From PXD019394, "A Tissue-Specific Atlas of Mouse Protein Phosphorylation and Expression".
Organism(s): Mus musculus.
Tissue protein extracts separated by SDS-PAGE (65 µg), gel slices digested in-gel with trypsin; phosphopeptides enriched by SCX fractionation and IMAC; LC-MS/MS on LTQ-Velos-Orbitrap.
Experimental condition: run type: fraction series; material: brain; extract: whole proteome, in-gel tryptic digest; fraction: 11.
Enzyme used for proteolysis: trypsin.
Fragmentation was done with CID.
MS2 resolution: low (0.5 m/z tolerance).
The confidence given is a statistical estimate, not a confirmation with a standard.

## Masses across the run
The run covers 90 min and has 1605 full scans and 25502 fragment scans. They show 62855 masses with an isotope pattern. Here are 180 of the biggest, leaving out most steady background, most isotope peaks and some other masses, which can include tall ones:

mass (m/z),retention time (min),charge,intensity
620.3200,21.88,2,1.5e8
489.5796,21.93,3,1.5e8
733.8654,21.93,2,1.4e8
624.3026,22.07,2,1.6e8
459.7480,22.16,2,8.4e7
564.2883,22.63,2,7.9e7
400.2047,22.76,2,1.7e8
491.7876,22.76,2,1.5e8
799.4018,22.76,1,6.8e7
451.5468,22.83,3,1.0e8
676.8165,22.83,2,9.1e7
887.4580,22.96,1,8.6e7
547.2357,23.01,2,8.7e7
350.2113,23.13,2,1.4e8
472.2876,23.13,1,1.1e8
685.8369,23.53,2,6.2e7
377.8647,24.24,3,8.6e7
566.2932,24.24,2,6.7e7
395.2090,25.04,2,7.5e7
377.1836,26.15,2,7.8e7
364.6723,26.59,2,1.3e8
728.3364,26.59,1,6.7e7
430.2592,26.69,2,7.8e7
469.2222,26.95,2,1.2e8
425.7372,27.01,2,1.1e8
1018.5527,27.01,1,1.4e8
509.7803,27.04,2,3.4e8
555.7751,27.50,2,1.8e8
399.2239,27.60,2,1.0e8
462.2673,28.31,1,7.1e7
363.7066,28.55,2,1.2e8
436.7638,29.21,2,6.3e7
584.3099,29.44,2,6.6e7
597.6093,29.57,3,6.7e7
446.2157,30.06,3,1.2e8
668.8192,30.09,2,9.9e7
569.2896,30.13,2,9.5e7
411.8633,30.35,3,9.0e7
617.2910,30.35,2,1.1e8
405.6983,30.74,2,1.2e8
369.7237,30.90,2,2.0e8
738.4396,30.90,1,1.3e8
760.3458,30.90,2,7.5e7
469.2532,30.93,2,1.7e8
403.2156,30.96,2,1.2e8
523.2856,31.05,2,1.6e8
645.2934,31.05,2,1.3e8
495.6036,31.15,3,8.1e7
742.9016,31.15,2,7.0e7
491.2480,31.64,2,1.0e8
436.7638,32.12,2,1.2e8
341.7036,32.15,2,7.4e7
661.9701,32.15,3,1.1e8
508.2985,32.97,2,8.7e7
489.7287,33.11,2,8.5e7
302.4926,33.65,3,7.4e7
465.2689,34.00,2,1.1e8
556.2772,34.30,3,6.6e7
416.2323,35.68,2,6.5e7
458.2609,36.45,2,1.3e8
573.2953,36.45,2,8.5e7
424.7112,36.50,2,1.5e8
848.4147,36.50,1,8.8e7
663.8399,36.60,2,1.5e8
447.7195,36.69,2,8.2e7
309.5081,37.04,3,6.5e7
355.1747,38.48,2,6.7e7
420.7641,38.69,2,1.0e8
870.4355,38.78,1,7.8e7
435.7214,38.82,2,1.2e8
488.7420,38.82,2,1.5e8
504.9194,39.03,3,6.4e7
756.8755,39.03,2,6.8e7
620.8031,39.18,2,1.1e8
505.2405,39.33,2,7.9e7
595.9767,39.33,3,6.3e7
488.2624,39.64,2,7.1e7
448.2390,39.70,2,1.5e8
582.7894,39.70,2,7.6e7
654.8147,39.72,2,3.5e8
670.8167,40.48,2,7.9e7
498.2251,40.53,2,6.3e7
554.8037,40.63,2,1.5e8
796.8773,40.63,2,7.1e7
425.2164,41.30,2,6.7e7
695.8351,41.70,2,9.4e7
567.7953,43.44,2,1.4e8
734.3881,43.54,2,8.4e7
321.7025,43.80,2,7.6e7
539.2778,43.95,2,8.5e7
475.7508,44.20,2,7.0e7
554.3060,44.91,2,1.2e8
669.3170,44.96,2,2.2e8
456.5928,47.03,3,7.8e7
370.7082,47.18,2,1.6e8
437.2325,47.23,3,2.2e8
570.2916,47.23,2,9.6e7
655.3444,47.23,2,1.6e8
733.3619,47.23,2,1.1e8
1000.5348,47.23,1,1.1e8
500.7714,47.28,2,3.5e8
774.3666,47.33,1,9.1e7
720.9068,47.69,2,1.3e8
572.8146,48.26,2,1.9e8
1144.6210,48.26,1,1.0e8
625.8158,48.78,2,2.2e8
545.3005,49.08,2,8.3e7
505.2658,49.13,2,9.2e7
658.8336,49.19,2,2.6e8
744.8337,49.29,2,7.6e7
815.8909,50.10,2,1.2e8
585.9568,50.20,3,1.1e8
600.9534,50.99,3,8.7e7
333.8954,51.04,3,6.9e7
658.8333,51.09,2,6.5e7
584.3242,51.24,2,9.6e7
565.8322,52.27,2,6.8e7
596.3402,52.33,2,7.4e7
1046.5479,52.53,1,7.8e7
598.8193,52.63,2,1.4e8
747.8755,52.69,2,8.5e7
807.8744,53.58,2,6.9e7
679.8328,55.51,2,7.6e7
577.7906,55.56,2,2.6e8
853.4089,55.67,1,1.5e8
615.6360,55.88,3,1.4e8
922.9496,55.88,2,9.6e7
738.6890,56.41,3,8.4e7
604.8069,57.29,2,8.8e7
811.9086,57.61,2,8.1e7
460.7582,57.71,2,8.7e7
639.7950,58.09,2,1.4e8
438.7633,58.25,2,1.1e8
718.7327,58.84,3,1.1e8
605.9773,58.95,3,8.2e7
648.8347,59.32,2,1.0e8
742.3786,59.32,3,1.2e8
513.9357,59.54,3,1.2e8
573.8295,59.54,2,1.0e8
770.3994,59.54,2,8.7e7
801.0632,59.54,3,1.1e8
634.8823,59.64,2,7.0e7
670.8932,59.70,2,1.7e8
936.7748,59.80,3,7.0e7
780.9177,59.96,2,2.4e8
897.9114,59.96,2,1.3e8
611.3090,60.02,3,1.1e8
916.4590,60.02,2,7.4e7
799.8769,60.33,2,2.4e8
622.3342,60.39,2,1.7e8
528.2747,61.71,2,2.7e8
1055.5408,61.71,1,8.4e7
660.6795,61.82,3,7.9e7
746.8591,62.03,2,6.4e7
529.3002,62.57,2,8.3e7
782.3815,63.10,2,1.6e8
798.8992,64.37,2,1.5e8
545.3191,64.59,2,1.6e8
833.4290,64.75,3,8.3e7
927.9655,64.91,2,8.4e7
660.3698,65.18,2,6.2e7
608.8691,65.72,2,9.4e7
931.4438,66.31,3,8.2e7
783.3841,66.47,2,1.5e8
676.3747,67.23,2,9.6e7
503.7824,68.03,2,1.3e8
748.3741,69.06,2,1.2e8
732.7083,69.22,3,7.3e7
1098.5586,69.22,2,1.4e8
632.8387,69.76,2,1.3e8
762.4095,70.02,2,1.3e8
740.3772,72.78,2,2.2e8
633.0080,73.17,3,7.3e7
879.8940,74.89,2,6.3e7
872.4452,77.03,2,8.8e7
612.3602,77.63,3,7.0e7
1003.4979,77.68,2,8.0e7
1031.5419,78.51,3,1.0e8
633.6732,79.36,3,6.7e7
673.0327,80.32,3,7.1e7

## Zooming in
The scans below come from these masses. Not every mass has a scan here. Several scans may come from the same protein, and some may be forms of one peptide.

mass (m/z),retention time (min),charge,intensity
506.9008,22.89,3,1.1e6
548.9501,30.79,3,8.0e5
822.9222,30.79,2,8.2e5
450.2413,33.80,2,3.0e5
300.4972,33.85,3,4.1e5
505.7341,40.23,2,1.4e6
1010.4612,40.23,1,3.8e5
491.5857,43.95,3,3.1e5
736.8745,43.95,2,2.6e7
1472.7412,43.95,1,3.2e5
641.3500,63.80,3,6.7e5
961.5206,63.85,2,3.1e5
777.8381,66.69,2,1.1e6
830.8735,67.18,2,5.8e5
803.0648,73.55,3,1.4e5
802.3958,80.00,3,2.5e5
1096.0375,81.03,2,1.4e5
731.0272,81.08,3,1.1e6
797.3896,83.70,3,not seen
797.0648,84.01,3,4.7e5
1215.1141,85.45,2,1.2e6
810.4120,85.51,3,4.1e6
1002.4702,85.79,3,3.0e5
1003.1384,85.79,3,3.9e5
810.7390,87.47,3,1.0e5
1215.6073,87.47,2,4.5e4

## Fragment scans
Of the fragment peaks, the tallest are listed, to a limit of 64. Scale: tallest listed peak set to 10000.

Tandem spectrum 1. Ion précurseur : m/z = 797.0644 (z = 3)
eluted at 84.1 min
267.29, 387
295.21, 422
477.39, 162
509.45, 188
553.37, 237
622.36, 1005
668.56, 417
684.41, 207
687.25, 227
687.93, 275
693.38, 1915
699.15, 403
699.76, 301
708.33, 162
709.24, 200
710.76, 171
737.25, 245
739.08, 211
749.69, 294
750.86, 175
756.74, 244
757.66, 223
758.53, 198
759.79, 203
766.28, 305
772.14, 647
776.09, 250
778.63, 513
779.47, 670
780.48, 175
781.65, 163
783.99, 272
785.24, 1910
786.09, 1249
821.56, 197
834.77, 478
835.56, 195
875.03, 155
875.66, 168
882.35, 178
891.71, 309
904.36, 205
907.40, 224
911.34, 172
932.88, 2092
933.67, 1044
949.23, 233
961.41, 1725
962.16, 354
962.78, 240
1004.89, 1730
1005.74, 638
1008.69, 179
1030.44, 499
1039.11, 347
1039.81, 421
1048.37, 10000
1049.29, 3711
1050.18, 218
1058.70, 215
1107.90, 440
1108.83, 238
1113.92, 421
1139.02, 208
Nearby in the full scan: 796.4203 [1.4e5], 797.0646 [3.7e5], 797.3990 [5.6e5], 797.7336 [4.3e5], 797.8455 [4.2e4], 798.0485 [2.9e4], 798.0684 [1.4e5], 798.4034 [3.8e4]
Annotation: 668.56 y6; 785.24 y14²⁺; 932.88 y17²⁺ +PVV; 622.36 y17³⁺; 961.41 y18²⁺ +G; 1004.89 y19²⁺ +S; 1048.37 y20²⁺ +S; 295.21 b2 +YM; 693.38 y20-H2O³⁺ or y20-NH3³⁺
Potential peptides:
  YMSSGPVVAMVWQGLDVVHASR - 99%
Protein: Nucleoside diphosphate kinase 3 (Nme3, Q9WV85)

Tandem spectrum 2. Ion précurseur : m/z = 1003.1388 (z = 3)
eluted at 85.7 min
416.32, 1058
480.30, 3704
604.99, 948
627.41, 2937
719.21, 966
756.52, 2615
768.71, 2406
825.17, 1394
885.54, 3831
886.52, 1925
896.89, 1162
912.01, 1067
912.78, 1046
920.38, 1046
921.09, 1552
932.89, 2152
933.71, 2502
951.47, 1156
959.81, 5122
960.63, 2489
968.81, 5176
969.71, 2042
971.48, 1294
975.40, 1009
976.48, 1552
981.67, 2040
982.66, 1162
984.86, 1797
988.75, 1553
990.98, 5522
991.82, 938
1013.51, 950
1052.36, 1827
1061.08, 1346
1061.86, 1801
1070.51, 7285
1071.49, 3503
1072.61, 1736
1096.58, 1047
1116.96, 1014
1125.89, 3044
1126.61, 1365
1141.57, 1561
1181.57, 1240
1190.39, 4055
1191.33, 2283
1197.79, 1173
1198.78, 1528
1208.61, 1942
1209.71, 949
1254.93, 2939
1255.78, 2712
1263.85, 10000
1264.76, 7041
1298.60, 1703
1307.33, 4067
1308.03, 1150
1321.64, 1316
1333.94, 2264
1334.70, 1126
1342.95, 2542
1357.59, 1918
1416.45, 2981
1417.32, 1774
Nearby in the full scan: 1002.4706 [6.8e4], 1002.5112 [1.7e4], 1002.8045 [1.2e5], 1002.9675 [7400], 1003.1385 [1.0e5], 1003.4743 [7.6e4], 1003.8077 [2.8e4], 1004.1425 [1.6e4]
Annotation: 480.30 y4; 627.41 y5 +F; 756.52 y6 +E; 885.54 y7 +E; 1013.51 y8 +Q; 1070.51 y9 +G; 1141.57 y10 +A; 1357.59 y12 +DT; 1208.61 b10; 604.99 b10²⁺; 719.21 b12²⁺ +LD; 768.71 b13²⁺ +V; 825.17 b14²⁺ +L; 968.81 b17²⁺ +DTA; 1061.08 b19²⁺ +GQ; 1125.89 b20²⁺ +E; 1190.39 b21²⁺ +E; 1263.85 b22²⁺ +F; 1307.33 b23²⁺ +S; 1342.95 b24²⁺ +A; 1416.45 b25²⁺ +M(+15.99); 959.81 b17-H2O²⁺; 1333.94 b24-H2O²⁺; 886.52 y7 isotope; 1071.49 y9 isotope; 1209.71 b10 isotope
Potential peptides:
  HTEIDNQWAILDVLDTAGQEEFSAM(+15.99)R at M+2 - 95%
Protein: Ras-related protein M-Ras (Mras, O08989)

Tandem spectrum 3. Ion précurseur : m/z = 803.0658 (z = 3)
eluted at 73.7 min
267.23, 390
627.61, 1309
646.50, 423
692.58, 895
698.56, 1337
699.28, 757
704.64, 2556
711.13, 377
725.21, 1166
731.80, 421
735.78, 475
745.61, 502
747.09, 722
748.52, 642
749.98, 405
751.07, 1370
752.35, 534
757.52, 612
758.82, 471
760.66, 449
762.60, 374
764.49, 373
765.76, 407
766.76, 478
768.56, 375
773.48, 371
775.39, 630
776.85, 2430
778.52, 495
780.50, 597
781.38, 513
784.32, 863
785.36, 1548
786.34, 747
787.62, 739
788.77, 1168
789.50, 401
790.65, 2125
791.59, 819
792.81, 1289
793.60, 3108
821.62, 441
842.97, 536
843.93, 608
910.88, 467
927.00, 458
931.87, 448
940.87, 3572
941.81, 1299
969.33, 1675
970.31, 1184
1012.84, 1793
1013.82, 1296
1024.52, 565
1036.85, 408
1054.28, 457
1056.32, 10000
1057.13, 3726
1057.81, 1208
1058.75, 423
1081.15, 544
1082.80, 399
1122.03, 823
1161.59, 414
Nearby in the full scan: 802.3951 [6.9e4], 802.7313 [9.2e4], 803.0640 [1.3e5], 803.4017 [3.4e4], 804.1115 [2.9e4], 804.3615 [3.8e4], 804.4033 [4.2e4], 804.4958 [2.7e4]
Annotation: 757.52 y13²⁺; 792.81 y14²⁺ +A; 940.87 y17²⁺ +PVV; 627.61 y17³⁺; 969.33 y18²⁺ +G; 1012.84 y19²⁺ +S; 1056.32 y20²⁺ +S; 704.64 y20³⁺; 1122.03 y21²⁺ +M
Potential peptides:
  YMSSGPVVAM(+15.99)VWQGLDVVHASR at M+2 - 75%
  YMSSGPVVAM(+15.99)VWQ(+0.98)GLDVVHASR at M+1 - 10%
Protein: Nucleoside diphosphate kinase 3 (Nme3, Q9WV85)

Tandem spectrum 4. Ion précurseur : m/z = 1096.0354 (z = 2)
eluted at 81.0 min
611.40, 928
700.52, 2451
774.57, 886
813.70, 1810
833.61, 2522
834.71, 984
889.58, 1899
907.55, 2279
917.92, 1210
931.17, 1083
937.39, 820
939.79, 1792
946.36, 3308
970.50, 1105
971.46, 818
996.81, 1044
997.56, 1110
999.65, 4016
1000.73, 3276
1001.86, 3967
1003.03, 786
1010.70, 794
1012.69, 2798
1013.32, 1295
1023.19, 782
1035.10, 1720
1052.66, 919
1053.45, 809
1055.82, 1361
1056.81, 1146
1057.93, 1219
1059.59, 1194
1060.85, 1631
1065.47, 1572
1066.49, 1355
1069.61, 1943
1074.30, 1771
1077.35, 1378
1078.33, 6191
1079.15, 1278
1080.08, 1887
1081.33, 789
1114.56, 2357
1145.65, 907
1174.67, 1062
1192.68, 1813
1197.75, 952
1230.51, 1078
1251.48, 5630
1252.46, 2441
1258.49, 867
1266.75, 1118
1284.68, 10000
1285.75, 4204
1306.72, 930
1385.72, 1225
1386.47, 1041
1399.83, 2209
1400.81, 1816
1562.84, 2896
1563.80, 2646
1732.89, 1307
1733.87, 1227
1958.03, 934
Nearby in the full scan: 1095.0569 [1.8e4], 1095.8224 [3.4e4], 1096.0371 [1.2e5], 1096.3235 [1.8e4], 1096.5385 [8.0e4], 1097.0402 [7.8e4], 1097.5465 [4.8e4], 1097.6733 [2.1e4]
Annotation: 700.52 y6; 813.70 y7 +L; 999.65 y8 +W; 1114.56 y9 +D; 1284.68 y11 +GL; 1399.83 y12 +D; 1562.84 y13 +Y; 1732.89 y15 +GL; 946.36 y17²⁺ +GT; 1060.85 y19²⁺ +TQ; 907.55 b9; 1192.68 b12 +GLD; 1958.03 b18; 1023.19 b19²⁺ +S; 1266.75 y11-H2O; 611.40 b7-H2O; 774.57 b8-H2O; 889.58 b9-H2O; 1059.59 b11-H2O; 1174.67 b12-H2O; 1285.75 y11 isotope; 1400.81 y12 isotope; 1563.80 y13 isotope; 1733.87 y15 isotope
Potential peptides:
  ATQGTGLYDGLDWLSHELSK - 99%
Protein: ADP-ribosylation factor 5 (Arf5, P84084)

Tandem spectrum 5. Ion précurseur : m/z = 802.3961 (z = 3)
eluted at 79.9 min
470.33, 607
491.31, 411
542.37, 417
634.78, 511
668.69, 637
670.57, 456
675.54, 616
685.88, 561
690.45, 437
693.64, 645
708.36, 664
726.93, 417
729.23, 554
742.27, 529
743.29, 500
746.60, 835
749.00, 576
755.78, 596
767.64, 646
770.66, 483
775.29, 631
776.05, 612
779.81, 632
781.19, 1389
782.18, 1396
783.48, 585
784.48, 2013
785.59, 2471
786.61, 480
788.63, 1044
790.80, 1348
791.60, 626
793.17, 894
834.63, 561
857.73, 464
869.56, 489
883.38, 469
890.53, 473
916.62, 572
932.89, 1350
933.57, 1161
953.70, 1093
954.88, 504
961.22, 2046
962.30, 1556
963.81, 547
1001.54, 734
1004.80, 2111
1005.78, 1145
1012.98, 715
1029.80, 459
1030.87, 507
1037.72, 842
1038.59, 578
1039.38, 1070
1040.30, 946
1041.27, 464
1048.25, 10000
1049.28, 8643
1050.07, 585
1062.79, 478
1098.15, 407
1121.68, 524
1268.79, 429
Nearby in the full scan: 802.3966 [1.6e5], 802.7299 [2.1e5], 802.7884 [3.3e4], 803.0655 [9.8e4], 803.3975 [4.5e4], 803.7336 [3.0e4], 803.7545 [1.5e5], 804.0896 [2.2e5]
Compared with scan 1, the neutral mass is about 16.00 Da heavier. Recurring here: that scan's y17²⁺, y18²⁺, y19²⁺ and y20²⁺.
Annotation: 470.33 y4; 783.48 y7 +DVV; 953.70 y9 +GL; 834.63 y15²⁺; 932.89 y17²⁺ +PV; 961.22 y18²⁺ +G; 1004.80 y19²⁺ +S; 1048.25 y20²⁺ +S; 1121.68 y21²⁺ +M(+15.99); 542.37 b5; 1039.38 b10; 746.60 b14-H2O²⁺; 954.88 y9 isotope
Potential peptides:
  YM(+15.99)SSGPVVAMVWQGLDVVHASR - 99%
Protein: Nucleoside diphosphate kinase 3 (Nme3, Q9WV85)

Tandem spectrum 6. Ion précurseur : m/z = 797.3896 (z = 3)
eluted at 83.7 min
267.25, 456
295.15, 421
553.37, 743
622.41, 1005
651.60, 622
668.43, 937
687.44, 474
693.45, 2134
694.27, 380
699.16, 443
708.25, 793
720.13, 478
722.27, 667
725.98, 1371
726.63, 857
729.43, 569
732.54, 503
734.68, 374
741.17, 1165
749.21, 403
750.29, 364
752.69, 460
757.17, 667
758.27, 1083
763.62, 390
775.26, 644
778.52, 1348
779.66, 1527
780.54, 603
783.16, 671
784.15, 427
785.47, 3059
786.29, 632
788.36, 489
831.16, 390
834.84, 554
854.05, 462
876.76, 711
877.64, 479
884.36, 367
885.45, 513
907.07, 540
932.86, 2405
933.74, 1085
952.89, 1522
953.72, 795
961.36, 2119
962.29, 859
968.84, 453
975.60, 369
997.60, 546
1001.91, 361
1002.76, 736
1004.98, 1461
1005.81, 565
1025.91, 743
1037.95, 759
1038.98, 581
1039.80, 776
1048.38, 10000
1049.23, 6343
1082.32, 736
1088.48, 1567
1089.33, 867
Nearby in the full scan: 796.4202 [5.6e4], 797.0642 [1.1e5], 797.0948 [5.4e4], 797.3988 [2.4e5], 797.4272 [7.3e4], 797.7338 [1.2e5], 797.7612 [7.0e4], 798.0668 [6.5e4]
Against scan 1, the neutral mass is about 0.98 Da heavier. Recurring here: that scan's b2, y6, y14²⁺, y17²⁺, y17³⁺, y19²⁺ and y20²⁺.
Annotation: 668.43 y6; 785.47 y14²⁺; 932.86 y17²⁺ +PVV; 622.41 y17³⁺; 1004.98 y19²⁺ +SG; 1048.38 y20²⁺ +S; 295.15 b2 +YM; 722.27 b7; 961.36 y18²⁺ or b18²⁺
Potential peptides:
  YMSSGPVVAMVWQ(+0.98)GLDVVHASR - 90%
Protein: Nucleoside diphosphate kinase 3 (Nme3, Q9WV85)

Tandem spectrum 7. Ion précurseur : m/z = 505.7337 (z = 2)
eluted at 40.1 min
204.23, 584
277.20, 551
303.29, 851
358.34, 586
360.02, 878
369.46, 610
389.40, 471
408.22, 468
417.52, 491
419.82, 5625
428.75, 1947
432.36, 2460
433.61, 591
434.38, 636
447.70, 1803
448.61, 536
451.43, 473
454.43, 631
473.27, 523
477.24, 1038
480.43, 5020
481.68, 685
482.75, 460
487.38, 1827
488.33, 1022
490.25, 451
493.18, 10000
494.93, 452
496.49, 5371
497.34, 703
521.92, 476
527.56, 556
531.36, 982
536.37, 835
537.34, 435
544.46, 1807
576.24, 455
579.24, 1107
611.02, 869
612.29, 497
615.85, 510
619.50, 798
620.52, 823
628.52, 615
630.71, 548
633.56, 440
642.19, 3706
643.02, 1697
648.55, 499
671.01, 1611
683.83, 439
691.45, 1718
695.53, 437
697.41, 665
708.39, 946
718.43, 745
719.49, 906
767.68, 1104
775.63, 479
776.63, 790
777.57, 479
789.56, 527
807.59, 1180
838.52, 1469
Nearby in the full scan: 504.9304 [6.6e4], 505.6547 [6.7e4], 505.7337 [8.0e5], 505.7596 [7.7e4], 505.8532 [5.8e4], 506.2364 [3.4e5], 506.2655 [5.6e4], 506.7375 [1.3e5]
Annotation: 204.23 y2 +GK; 303.29 y3 +V; 432.36 y4 +E; 531.36 y5 +V; 691.45 y6 +C(+57.02); 838.52 y7 +F; 419.82 y7²⁺; 477.24 y8²⁺ +D; 480.43 b4; 579.24 b5 +V; 708.39 b6 +E; 496.49 precursor-H2O²⁺
Potential peptides:
  GDFC(+57.02)VEVGK - 99%
Protein: a variant or close relative of Nucleoside diphosphate kinase 3 (Nme3, Q9WV85)

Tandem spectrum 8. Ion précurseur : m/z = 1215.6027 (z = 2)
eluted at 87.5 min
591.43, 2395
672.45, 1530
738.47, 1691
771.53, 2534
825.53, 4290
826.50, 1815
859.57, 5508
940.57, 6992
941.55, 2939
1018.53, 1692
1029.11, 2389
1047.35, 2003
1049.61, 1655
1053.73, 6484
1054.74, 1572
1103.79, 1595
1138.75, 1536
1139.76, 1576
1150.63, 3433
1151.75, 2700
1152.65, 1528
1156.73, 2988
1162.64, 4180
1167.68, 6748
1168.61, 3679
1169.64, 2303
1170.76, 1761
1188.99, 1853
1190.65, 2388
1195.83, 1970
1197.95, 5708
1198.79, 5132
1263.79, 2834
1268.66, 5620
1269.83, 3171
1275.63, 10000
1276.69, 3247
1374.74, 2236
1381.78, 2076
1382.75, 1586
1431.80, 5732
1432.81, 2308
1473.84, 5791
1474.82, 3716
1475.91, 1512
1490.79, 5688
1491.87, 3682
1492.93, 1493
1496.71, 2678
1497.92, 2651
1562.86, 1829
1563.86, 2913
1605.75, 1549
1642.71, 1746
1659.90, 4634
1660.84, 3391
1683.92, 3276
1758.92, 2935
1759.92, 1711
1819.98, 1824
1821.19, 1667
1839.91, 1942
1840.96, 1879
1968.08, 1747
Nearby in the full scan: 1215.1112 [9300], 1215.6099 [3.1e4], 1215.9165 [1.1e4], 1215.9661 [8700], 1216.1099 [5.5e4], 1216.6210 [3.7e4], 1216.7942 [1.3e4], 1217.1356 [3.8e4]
Annotation: 591.43 y5; 738.47 y6 +F; 825.53 y7 +S; 940.57 y8 +N(+0.98); 1053.73 y9 +L; 1167.68 y10 +N; 1268.66 y11 +T; 1381.78 y12 +I; 1496.71 y13 +D; 1659.90 y14 +Y; 1758.92 y15 +V; 672.45 b7; 771.53 b8 +V; 1049.61 b10 +YD; 1162.64 b11 +I; 1263.79 b12 +T; 1490.79 b14 +NL; 1839.91 b17 +N(+0.98)SF; 1968.08 b18 +Q; 1150.63 y10-NH3; 1473.84 b14-NH3; 826.50 y7 isotope; 941.55 y8 isotope; 1054.74 y9 isotope; 1151.75 y10-NH3 isotope; 1168.61 y10 isotope; 1269.83 y11 isotope; 1382.75 y12 isotope; 1474.82 b14-NH3 isotope; 1491.87 b14 isotope; 1660.84 y14 isotope; 1759.92 y15 isotope
Potential peptides:
  DSTVAVVVYDITNLN(+0.98)SFQQTSK - 98%
Protein: Ras-related protein Rab-6B (Rab6b, P61294)

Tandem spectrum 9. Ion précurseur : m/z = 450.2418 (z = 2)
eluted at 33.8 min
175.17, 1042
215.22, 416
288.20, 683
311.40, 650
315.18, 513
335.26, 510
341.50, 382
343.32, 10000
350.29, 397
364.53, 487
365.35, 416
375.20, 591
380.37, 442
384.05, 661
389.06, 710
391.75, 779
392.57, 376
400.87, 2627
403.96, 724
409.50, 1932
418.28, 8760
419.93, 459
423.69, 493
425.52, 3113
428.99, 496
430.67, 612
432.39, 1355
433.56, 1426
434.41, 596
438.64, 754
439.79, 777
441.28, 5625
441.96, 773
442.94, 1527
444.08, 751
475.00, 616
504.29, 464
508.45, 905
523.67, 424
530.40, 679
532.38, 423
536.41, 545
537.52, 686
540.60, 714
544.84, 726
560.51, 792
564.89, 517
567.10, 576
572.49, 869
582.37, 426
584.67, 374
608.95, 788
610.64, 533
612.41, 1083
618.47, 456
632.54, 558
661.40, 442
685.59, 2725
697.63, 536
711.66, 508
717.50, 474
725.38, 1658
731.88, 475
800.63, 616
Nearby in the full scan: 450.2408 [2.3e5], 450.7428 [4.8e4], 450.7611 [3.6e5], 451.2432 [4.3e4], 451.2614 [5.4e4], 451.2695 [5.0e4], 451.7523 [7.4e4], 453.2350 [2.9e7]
Annotation: 175.17 y1 +R; 288.20 y2 +L; 425.52 y3 +H; 572.49 y4 +M(+15.99); 685.59 y5 +L; 343.32 y5²⁺; 800.63 y6 +D; 400.87 y6²⁺; 215.22 b2 +VD; 612.41 b5 +LM(+15.99)H; 725.38 b6 +L; 441.28 precursor-H2O²⁺
Potential peptides:
  VDLM(+15.99)HLR - 99%
Protein: Ras-related protein M-Ras (Mras, O08989)

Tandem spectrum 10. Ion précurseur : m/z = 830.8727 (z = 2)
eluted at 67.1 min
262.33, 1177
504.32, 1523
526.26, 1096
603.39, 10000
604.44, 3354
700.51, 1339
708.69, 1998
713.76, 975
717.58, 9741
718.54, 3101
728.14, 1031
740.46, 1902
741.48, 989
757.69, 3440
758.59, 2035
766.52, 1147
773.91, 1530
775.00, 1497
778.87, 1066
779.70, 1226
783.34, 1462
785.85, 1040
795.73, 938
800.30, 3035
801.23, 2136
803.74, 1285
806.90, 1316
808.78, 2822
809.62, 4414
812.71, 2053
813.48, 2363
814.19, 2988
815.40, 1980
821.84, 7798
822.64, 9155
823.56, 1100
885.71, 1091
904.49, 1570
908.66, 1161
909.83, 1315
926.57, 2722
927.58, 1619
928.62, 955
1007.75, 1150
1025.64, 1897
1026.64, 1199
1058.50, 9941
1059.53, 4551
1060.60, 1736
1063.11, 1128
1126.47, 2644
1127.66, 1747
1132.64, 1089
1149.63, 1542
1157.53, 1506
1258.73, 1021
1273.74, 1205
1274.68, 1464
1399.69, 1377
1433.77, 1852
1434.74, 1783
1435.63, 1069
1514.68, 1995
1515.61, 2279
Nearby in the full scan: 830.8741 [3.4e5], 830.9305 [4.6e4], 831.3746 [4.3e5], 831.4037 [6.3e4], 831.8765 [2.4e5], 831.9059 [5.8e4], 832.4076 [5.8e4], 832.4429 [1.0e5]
Annotation: 262.33 y2 +DK; 504.32 y5 +GGQ; 603.39 y6 +V; 740.46 y7 +D(+21.98); 926.57 y8 +W; 1025.64 y9 +V; 1126.47 y10 +T; 1273.74 y11 +F; 1433.77 y12 +C(+57.02); 717.58 y12²⁺; 773.91 y13²⁺ +I; 1058.50 b8; 1157.53 b9 +V; 1399.69 b12 +GGQ; 1514.68 b13 +D; 904.49 b7-NH3; 821.84 precursor-H2O²⁺; 604.44 y6 isotope; 741.48 y7 isotope; 927.58 y8 isotope; 1026.64 y9 isotope; 1059.53 b8 isotope; 1127.66 y10 isotope; 1434.74 y12 isotope; 1515.61 b13 isotope
Potential peptides:
  NIC(+57.02)FTVWDVGGQDK with a sodium ion in place of a proton (+21.982 Da); the site is not settled - 90%
Protein: ADP-ribosylation factor 5 (Arf5, P84084) (or a close relative)

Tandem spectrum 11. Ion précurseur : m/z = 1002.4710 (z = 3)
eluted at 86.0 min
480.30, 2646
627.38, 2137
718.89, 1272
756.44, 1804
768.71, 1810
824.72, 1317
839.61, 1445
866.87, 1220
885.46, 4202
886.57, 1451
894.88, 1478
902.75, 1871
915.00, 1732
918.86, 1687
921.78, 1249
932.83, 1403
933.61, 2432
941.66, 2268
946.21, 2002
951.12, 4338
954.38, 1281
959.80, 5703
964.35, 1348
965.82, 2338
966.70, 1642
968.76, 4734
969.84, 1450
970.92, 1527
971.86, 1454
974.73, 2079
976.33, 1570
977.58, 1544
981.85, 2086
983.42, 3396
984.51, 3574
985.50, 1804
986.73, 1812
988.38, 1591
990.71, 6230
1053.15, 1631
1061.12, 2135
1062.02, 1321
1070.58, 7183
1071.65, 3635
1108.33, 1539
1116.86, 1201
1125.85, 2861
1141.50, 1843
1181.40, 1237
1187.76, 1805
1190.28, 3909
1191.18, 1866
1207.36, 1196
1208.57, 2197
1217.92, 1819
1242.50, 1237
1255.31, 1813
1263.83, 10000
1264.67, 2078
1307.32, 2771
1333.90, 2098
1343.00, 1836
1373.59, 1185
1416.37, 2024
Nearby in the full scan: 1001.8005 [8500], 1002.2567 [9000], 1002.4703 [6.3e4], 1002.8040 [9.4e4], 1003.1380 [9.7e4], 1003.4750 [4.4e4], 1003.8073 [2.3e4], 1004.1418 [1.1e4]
Annotation: 480.30 y4; 627.38 y5 +F; 756.44 y6 +E; 885.46 y7 +E; 1070.58 y9 +GQ; 1141.50 y10 +A; 1242.50 y11 +T; 1208.57 b10; 718.89 b12²⁺ +LD; 768.71 b13²⁺ +V; 968.76 b17²⁺; 1061.12 b19²⁺ +GQ; 1125.85 b20²⁺ +E; 1190.28 b21²⁺ +E; 1263.83 b22²⁺ +F; 1307.32 b23²⁺ +S; 1343.00 b24²⁺ +A; 1416.37 b25²⁺ +M(+15.99); 959.80 b17-H2O²⁺; 886.57 y7 isotope; 1071.65 y9 isotope
Potential peptides:
  HTEIDNQWAILDVLDTAGQEEFSAM(+15.99)R - 99%
Protein: Ras-related protein M-Ras (Mras, O08989)

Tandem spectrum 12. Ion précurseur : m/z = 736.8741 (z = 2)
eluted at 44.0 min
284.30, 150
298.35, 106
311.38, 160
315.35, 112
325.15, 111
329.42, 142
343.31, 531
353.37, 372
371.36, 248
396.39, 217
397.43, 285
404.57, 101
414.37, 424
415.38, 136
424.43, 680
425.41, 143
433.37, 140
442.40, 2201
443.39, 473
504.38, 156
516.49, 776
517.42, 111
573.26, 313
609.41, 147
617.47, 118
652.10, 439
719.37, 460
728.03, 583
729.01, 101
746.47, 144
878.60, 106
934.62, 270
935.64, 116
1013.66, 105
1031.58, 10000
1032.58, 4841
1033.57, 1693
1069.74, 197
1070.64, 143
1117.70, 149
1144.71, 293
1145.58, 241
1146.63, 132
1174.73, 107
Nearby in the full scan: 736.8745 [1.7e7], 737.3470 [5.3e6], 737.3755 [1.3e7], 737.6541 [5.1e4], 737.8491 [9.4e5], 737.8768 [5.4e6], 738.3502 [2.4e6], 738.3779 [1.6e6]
Annotation: 617.47 y5; 746.47 y6 +E; 934.62 y8 +GM; 1031.58 y9 +P; 516.49 y9²⁺; 1144.71 y10 +L; 652.10 y12²⁺ +SA; 442.40 b5; 424.43 b5-H2O; 414.37 a5; 728.03 precursor-H2O²⁺; 425.41 b5-H2O isotope; 443.39 b5 isotope; 935.64 y8 isotope; 1032.58 y9 isotope; 1145.58 y10 isotope
Potential peptides:
  VASALPGMENVQEK - 99%
Protein: Ras-related protein Rab-6B (Rab6b, P61294)

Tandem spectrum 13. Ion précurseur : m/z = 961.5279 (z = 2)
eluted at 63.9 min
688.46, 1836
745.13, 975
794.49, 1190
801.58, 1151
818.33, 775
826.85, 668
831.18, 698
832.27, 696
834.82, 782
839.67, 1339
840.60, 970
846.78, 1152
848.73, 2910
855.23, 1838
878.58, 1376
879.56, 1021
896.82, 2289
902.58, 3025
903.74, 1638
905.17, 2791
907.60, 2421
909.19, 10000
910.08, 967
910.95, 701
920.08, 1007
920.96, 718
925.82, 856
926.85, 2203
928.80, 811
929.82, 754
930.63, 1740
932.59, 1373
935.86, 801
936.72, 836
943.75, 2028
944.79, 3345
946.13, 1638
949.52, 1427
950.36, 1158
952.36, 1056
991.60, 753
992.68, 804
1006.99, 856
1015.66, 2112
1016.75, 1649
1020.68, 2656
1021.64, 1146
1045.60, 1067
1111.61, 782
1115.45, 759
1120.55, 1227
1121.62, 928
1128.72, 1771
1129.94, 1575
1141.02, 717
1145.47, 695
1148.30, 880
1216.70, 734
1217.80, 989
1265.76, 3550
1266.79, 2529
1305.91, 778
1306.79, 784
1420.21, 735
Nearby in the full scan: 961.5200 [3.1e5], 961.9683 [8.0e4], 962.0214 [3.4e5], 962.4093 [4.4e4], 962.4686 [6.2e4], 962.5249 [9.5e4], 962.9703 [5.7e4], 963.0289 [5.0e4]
Annotation: 688.46 y6; 801.58 y7 +L; 902.58 y8 +T; 1015.66 y9 +I; 1128.72 y10 +L; 1265.76 y11 +H; 855.23 y15²⁺; 794.49 b7; 907.60 b8 +L; 1020.68 b9 +I; 1305.91 b12 +TLA; 1111.61 y10-NH3; 1216.70 b11-H2O; 1217.80 b11-NH3; 903.74 y8 isotope; 1016.75 y9 isotope; 1021.64 b9 isotope; 1266.79 y11 isotope; 1306.79 b12 isotope
Potential peptides:
  NVSDQIHLITLANNELK - 90%
Protein: Leucine-rich repeat-containing protein 20 (Lrrc20, Q8CI70)

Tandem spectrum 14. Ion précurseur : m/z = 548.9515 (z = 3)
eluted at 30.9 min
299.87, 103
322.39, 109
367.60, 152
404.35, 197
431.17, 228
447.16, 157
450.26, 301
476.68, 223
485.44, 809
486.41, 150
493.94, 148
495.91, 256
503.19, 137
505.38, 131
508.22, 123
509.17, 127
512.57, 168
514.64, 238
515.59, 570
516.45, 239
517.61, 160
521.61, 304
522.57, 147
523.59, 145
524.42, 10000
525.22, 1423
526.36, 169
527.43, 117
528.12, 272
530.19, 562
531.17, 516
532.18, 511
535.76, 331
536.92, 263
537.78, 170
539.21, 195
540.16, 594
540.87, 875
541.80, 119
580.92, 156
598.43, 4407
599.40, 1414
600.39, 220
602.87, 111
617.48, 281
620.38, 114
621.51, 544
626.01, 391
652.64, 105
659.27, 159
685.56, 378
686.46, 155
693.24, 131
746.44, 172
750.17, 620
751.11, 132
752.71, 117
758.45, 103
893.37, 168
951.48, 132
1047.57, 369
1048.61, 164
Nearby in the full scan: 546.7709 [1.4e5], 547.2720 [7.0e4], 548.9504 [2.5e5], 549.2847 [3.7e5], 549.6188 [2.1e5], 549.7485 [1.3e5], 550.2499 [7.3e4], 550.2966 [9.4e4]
Annotation: 617.48 y5; 1047.57 y9; 524.42 y9²⁺; 485.44 b5; 598.43 b6 +L; 450.26 b9²⁺ +PGM(+15.99); 621.51 b12²⁺ +ENV; 685.56 b13²⁺ +Q; 750.17 b14²⁺ +E; 486.41 b5 isotope; 599.40 b6 isotope; 1048.61 y9 isotope
Potential peptides:
  RVASALPGM(+15.99)ENVQEK - 99%
Protein: Ras-related protein Rab-6B (Rab6b, P61294)

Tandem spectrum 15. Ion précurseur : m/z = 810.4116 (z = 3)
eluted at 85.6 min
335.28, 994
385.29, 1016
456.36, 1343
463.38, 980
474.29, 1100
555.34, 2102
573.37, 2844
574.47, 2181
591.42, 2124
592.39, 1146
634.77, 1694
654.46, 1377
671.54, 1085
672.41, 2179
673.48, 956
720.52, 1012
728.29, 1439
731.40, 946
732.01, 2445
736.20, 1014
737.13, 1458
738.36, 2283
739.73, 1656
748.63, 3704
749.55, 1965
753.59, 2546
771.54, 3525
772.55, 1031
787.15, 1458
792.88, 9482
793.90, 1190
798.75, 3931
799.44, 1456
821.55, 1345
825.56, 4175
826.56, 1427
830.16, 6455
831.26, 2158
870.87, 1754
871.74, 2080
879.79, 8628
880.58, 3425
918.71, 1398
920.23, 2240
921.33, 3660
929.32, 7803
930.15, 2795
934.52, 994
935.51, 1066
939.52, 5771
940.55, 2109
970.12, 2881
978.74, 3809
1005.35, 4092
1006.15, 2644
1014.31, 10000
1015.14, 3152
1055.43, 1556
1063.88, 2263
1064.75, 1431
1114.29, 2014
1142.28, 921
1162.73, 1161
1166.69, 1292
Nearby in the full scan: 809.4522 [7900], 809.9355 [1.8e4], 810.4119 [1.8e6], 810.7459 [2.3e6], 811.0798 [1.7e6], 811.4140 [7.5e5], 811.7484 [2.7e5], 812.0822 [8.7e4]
Compared with scan 8, the neutral mass is about 0.98 Da lighter. Recurring here: that scan's b7, b8, b11, y5, y6 and y7.
Annotation: 335.28 y3 +TSK; 463.38 y4 +Q; 591.42 y5 +Q; 738.36 y6 +F; 825.56 y7 +S; 939.52 y8 +N; 1166.69 y10 +NL; 748.63 y13²⁺ +DIT; 830.16 y14²⁺ +Y; 879.79 y15²⁺ +V; 929.32 y16²⁺ +V; 978.74 y17²⁺ +V; 1014.31 y18²⁺ +A; 1063.88 y19²⁺ +V; 1114.29 y20²⁺ +T; 474.29 b5; 672.41 b7 +VV; 771.54 b8 +V; 934.52 b9 +Y; 1162.73 b11 +DI; 1142.28 b21²⁺; 385.29 b4-H2O; 555.34 b6-H2O; 654.46 b7-H2O; 737.13 b14-H2O²⁺; 573.37 b6 or y5-H2O; 920.23 b17²⁺ or y16-H2O²⁺; 673.48 b7 isotope; 772.55 b8 isotope; 826.56 y7 isotope; 940.55 y8 isotope
Potential peptides:
  DSTVAVVVYDITNLNSFQQTSK - 99%
Protein: Ras-related protein Rab-6B (Rab6b, P61294)

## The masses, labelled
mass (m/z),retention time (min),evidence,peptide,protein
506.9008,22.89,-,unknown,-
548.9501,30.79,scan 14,RVASALPGM(+15.99)ENVQEK,Rab6b
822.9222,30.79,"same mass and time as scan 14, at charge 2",RVASALPGM(+15.99)ENVQEK,Rab6b
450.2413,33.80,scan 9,VDLM(+15.99)HLR,Mras
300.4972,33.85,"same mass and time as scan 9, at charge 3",VDLM(+15.99)HLR,Mras
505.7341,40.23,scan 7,GDFC(+57.02)VEVGK,a variant or close relative of Nme3
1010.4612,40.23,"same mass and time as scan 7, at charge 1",GDFC(+57.02)VEVGK,a variant or close relative of Nme3
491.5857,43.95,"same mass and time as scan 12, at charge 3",VASALPGMENVQEK,Rab6b
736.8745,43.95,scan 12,VASALPGMENVQEK,Rab6b
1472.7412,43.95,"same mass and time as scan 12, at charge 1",VASALPGMENVQEK,Rab6b
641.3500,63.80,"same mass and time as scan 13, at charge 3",NVSDQIHLITLANNELK,Lrrc20
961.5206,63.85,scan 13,NVSDQIHLITLANNELK,Lrrc20
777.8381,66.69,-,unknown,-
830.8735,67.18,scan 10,"NIC(+57.02)FTVWDVGGQDK, carrying a sodium ion in place of a proton (+21.982 Da) at an undetermined site",Arf5 (or a close relative)
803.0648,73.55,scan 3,YMSSGPVVAM(+15.99)VWQGLDVVHASR at M+2 (uncertain),Nme3
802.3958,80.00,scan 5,YM(+15.99)SSGPVVAMVWQGLDVVHASR,Nme3
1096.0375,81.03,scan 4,ATQGTGLYDGLDWLSHELSK,Arf5
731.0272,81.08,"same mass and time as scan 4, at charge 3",ATQGTGLYDGLDWLSHELSK,Arf5
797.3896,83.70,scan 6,YMSSGPVVAMVWQ(+0.98)GLDVVHASR,Nme3
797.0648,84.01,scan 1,YMSSGPVVAMVWQGLDVVHASR,Nme3
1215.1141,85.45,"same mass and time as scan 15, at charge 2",DSTVAVVVYDITNLNSFQQTSK,Rab6b
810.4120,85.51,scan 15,DSTVAVVVYDITNLNSFQQTSK,Rab6b
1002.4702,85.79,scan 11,HTEIDNQWAILDVLDTAGQEEFSAM(+15.99)R,Mras
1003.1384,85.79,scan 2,HTEIDNQWAILDVLDTAGQEEFSAM(+15.99)R at M+2,Mras
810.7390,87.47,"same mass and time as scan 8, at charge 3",DSTVAVVVYDITNLN(+0.98)SFQQTSK,Rab6b
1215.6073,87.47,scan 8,DSTVAVVVYDITNLN(+0.98)SFQQTSK,Rab6b

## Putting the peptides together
- Scans 1, 3, 5, 6 and 7: 2 peptides of Nucleoside diphosphate kinase 3 (Nme3, Q9WV85) or of its close relatives.
- Scans 2, 9 and 11: 2 peptides of Ras-related protein M-Ras (Mras, O08989). These scans cover residues 53-78 and 128-134 of its 208 residues.
- Scans 4 and 10: 2 peptides of ADP-ribosylation factor 5 (Arf5, P84084). These scans cover residues 60-73 and 160-179 of its 180 residues. 1 of the peptides could also come from a close relative.
- Scans 8, 12, 14 and 15: 3 peptides of Ras-related protein Rab-6B (Rab6b, P61294). These scans cover residues 85-106 and 169-183 of its 208 residues.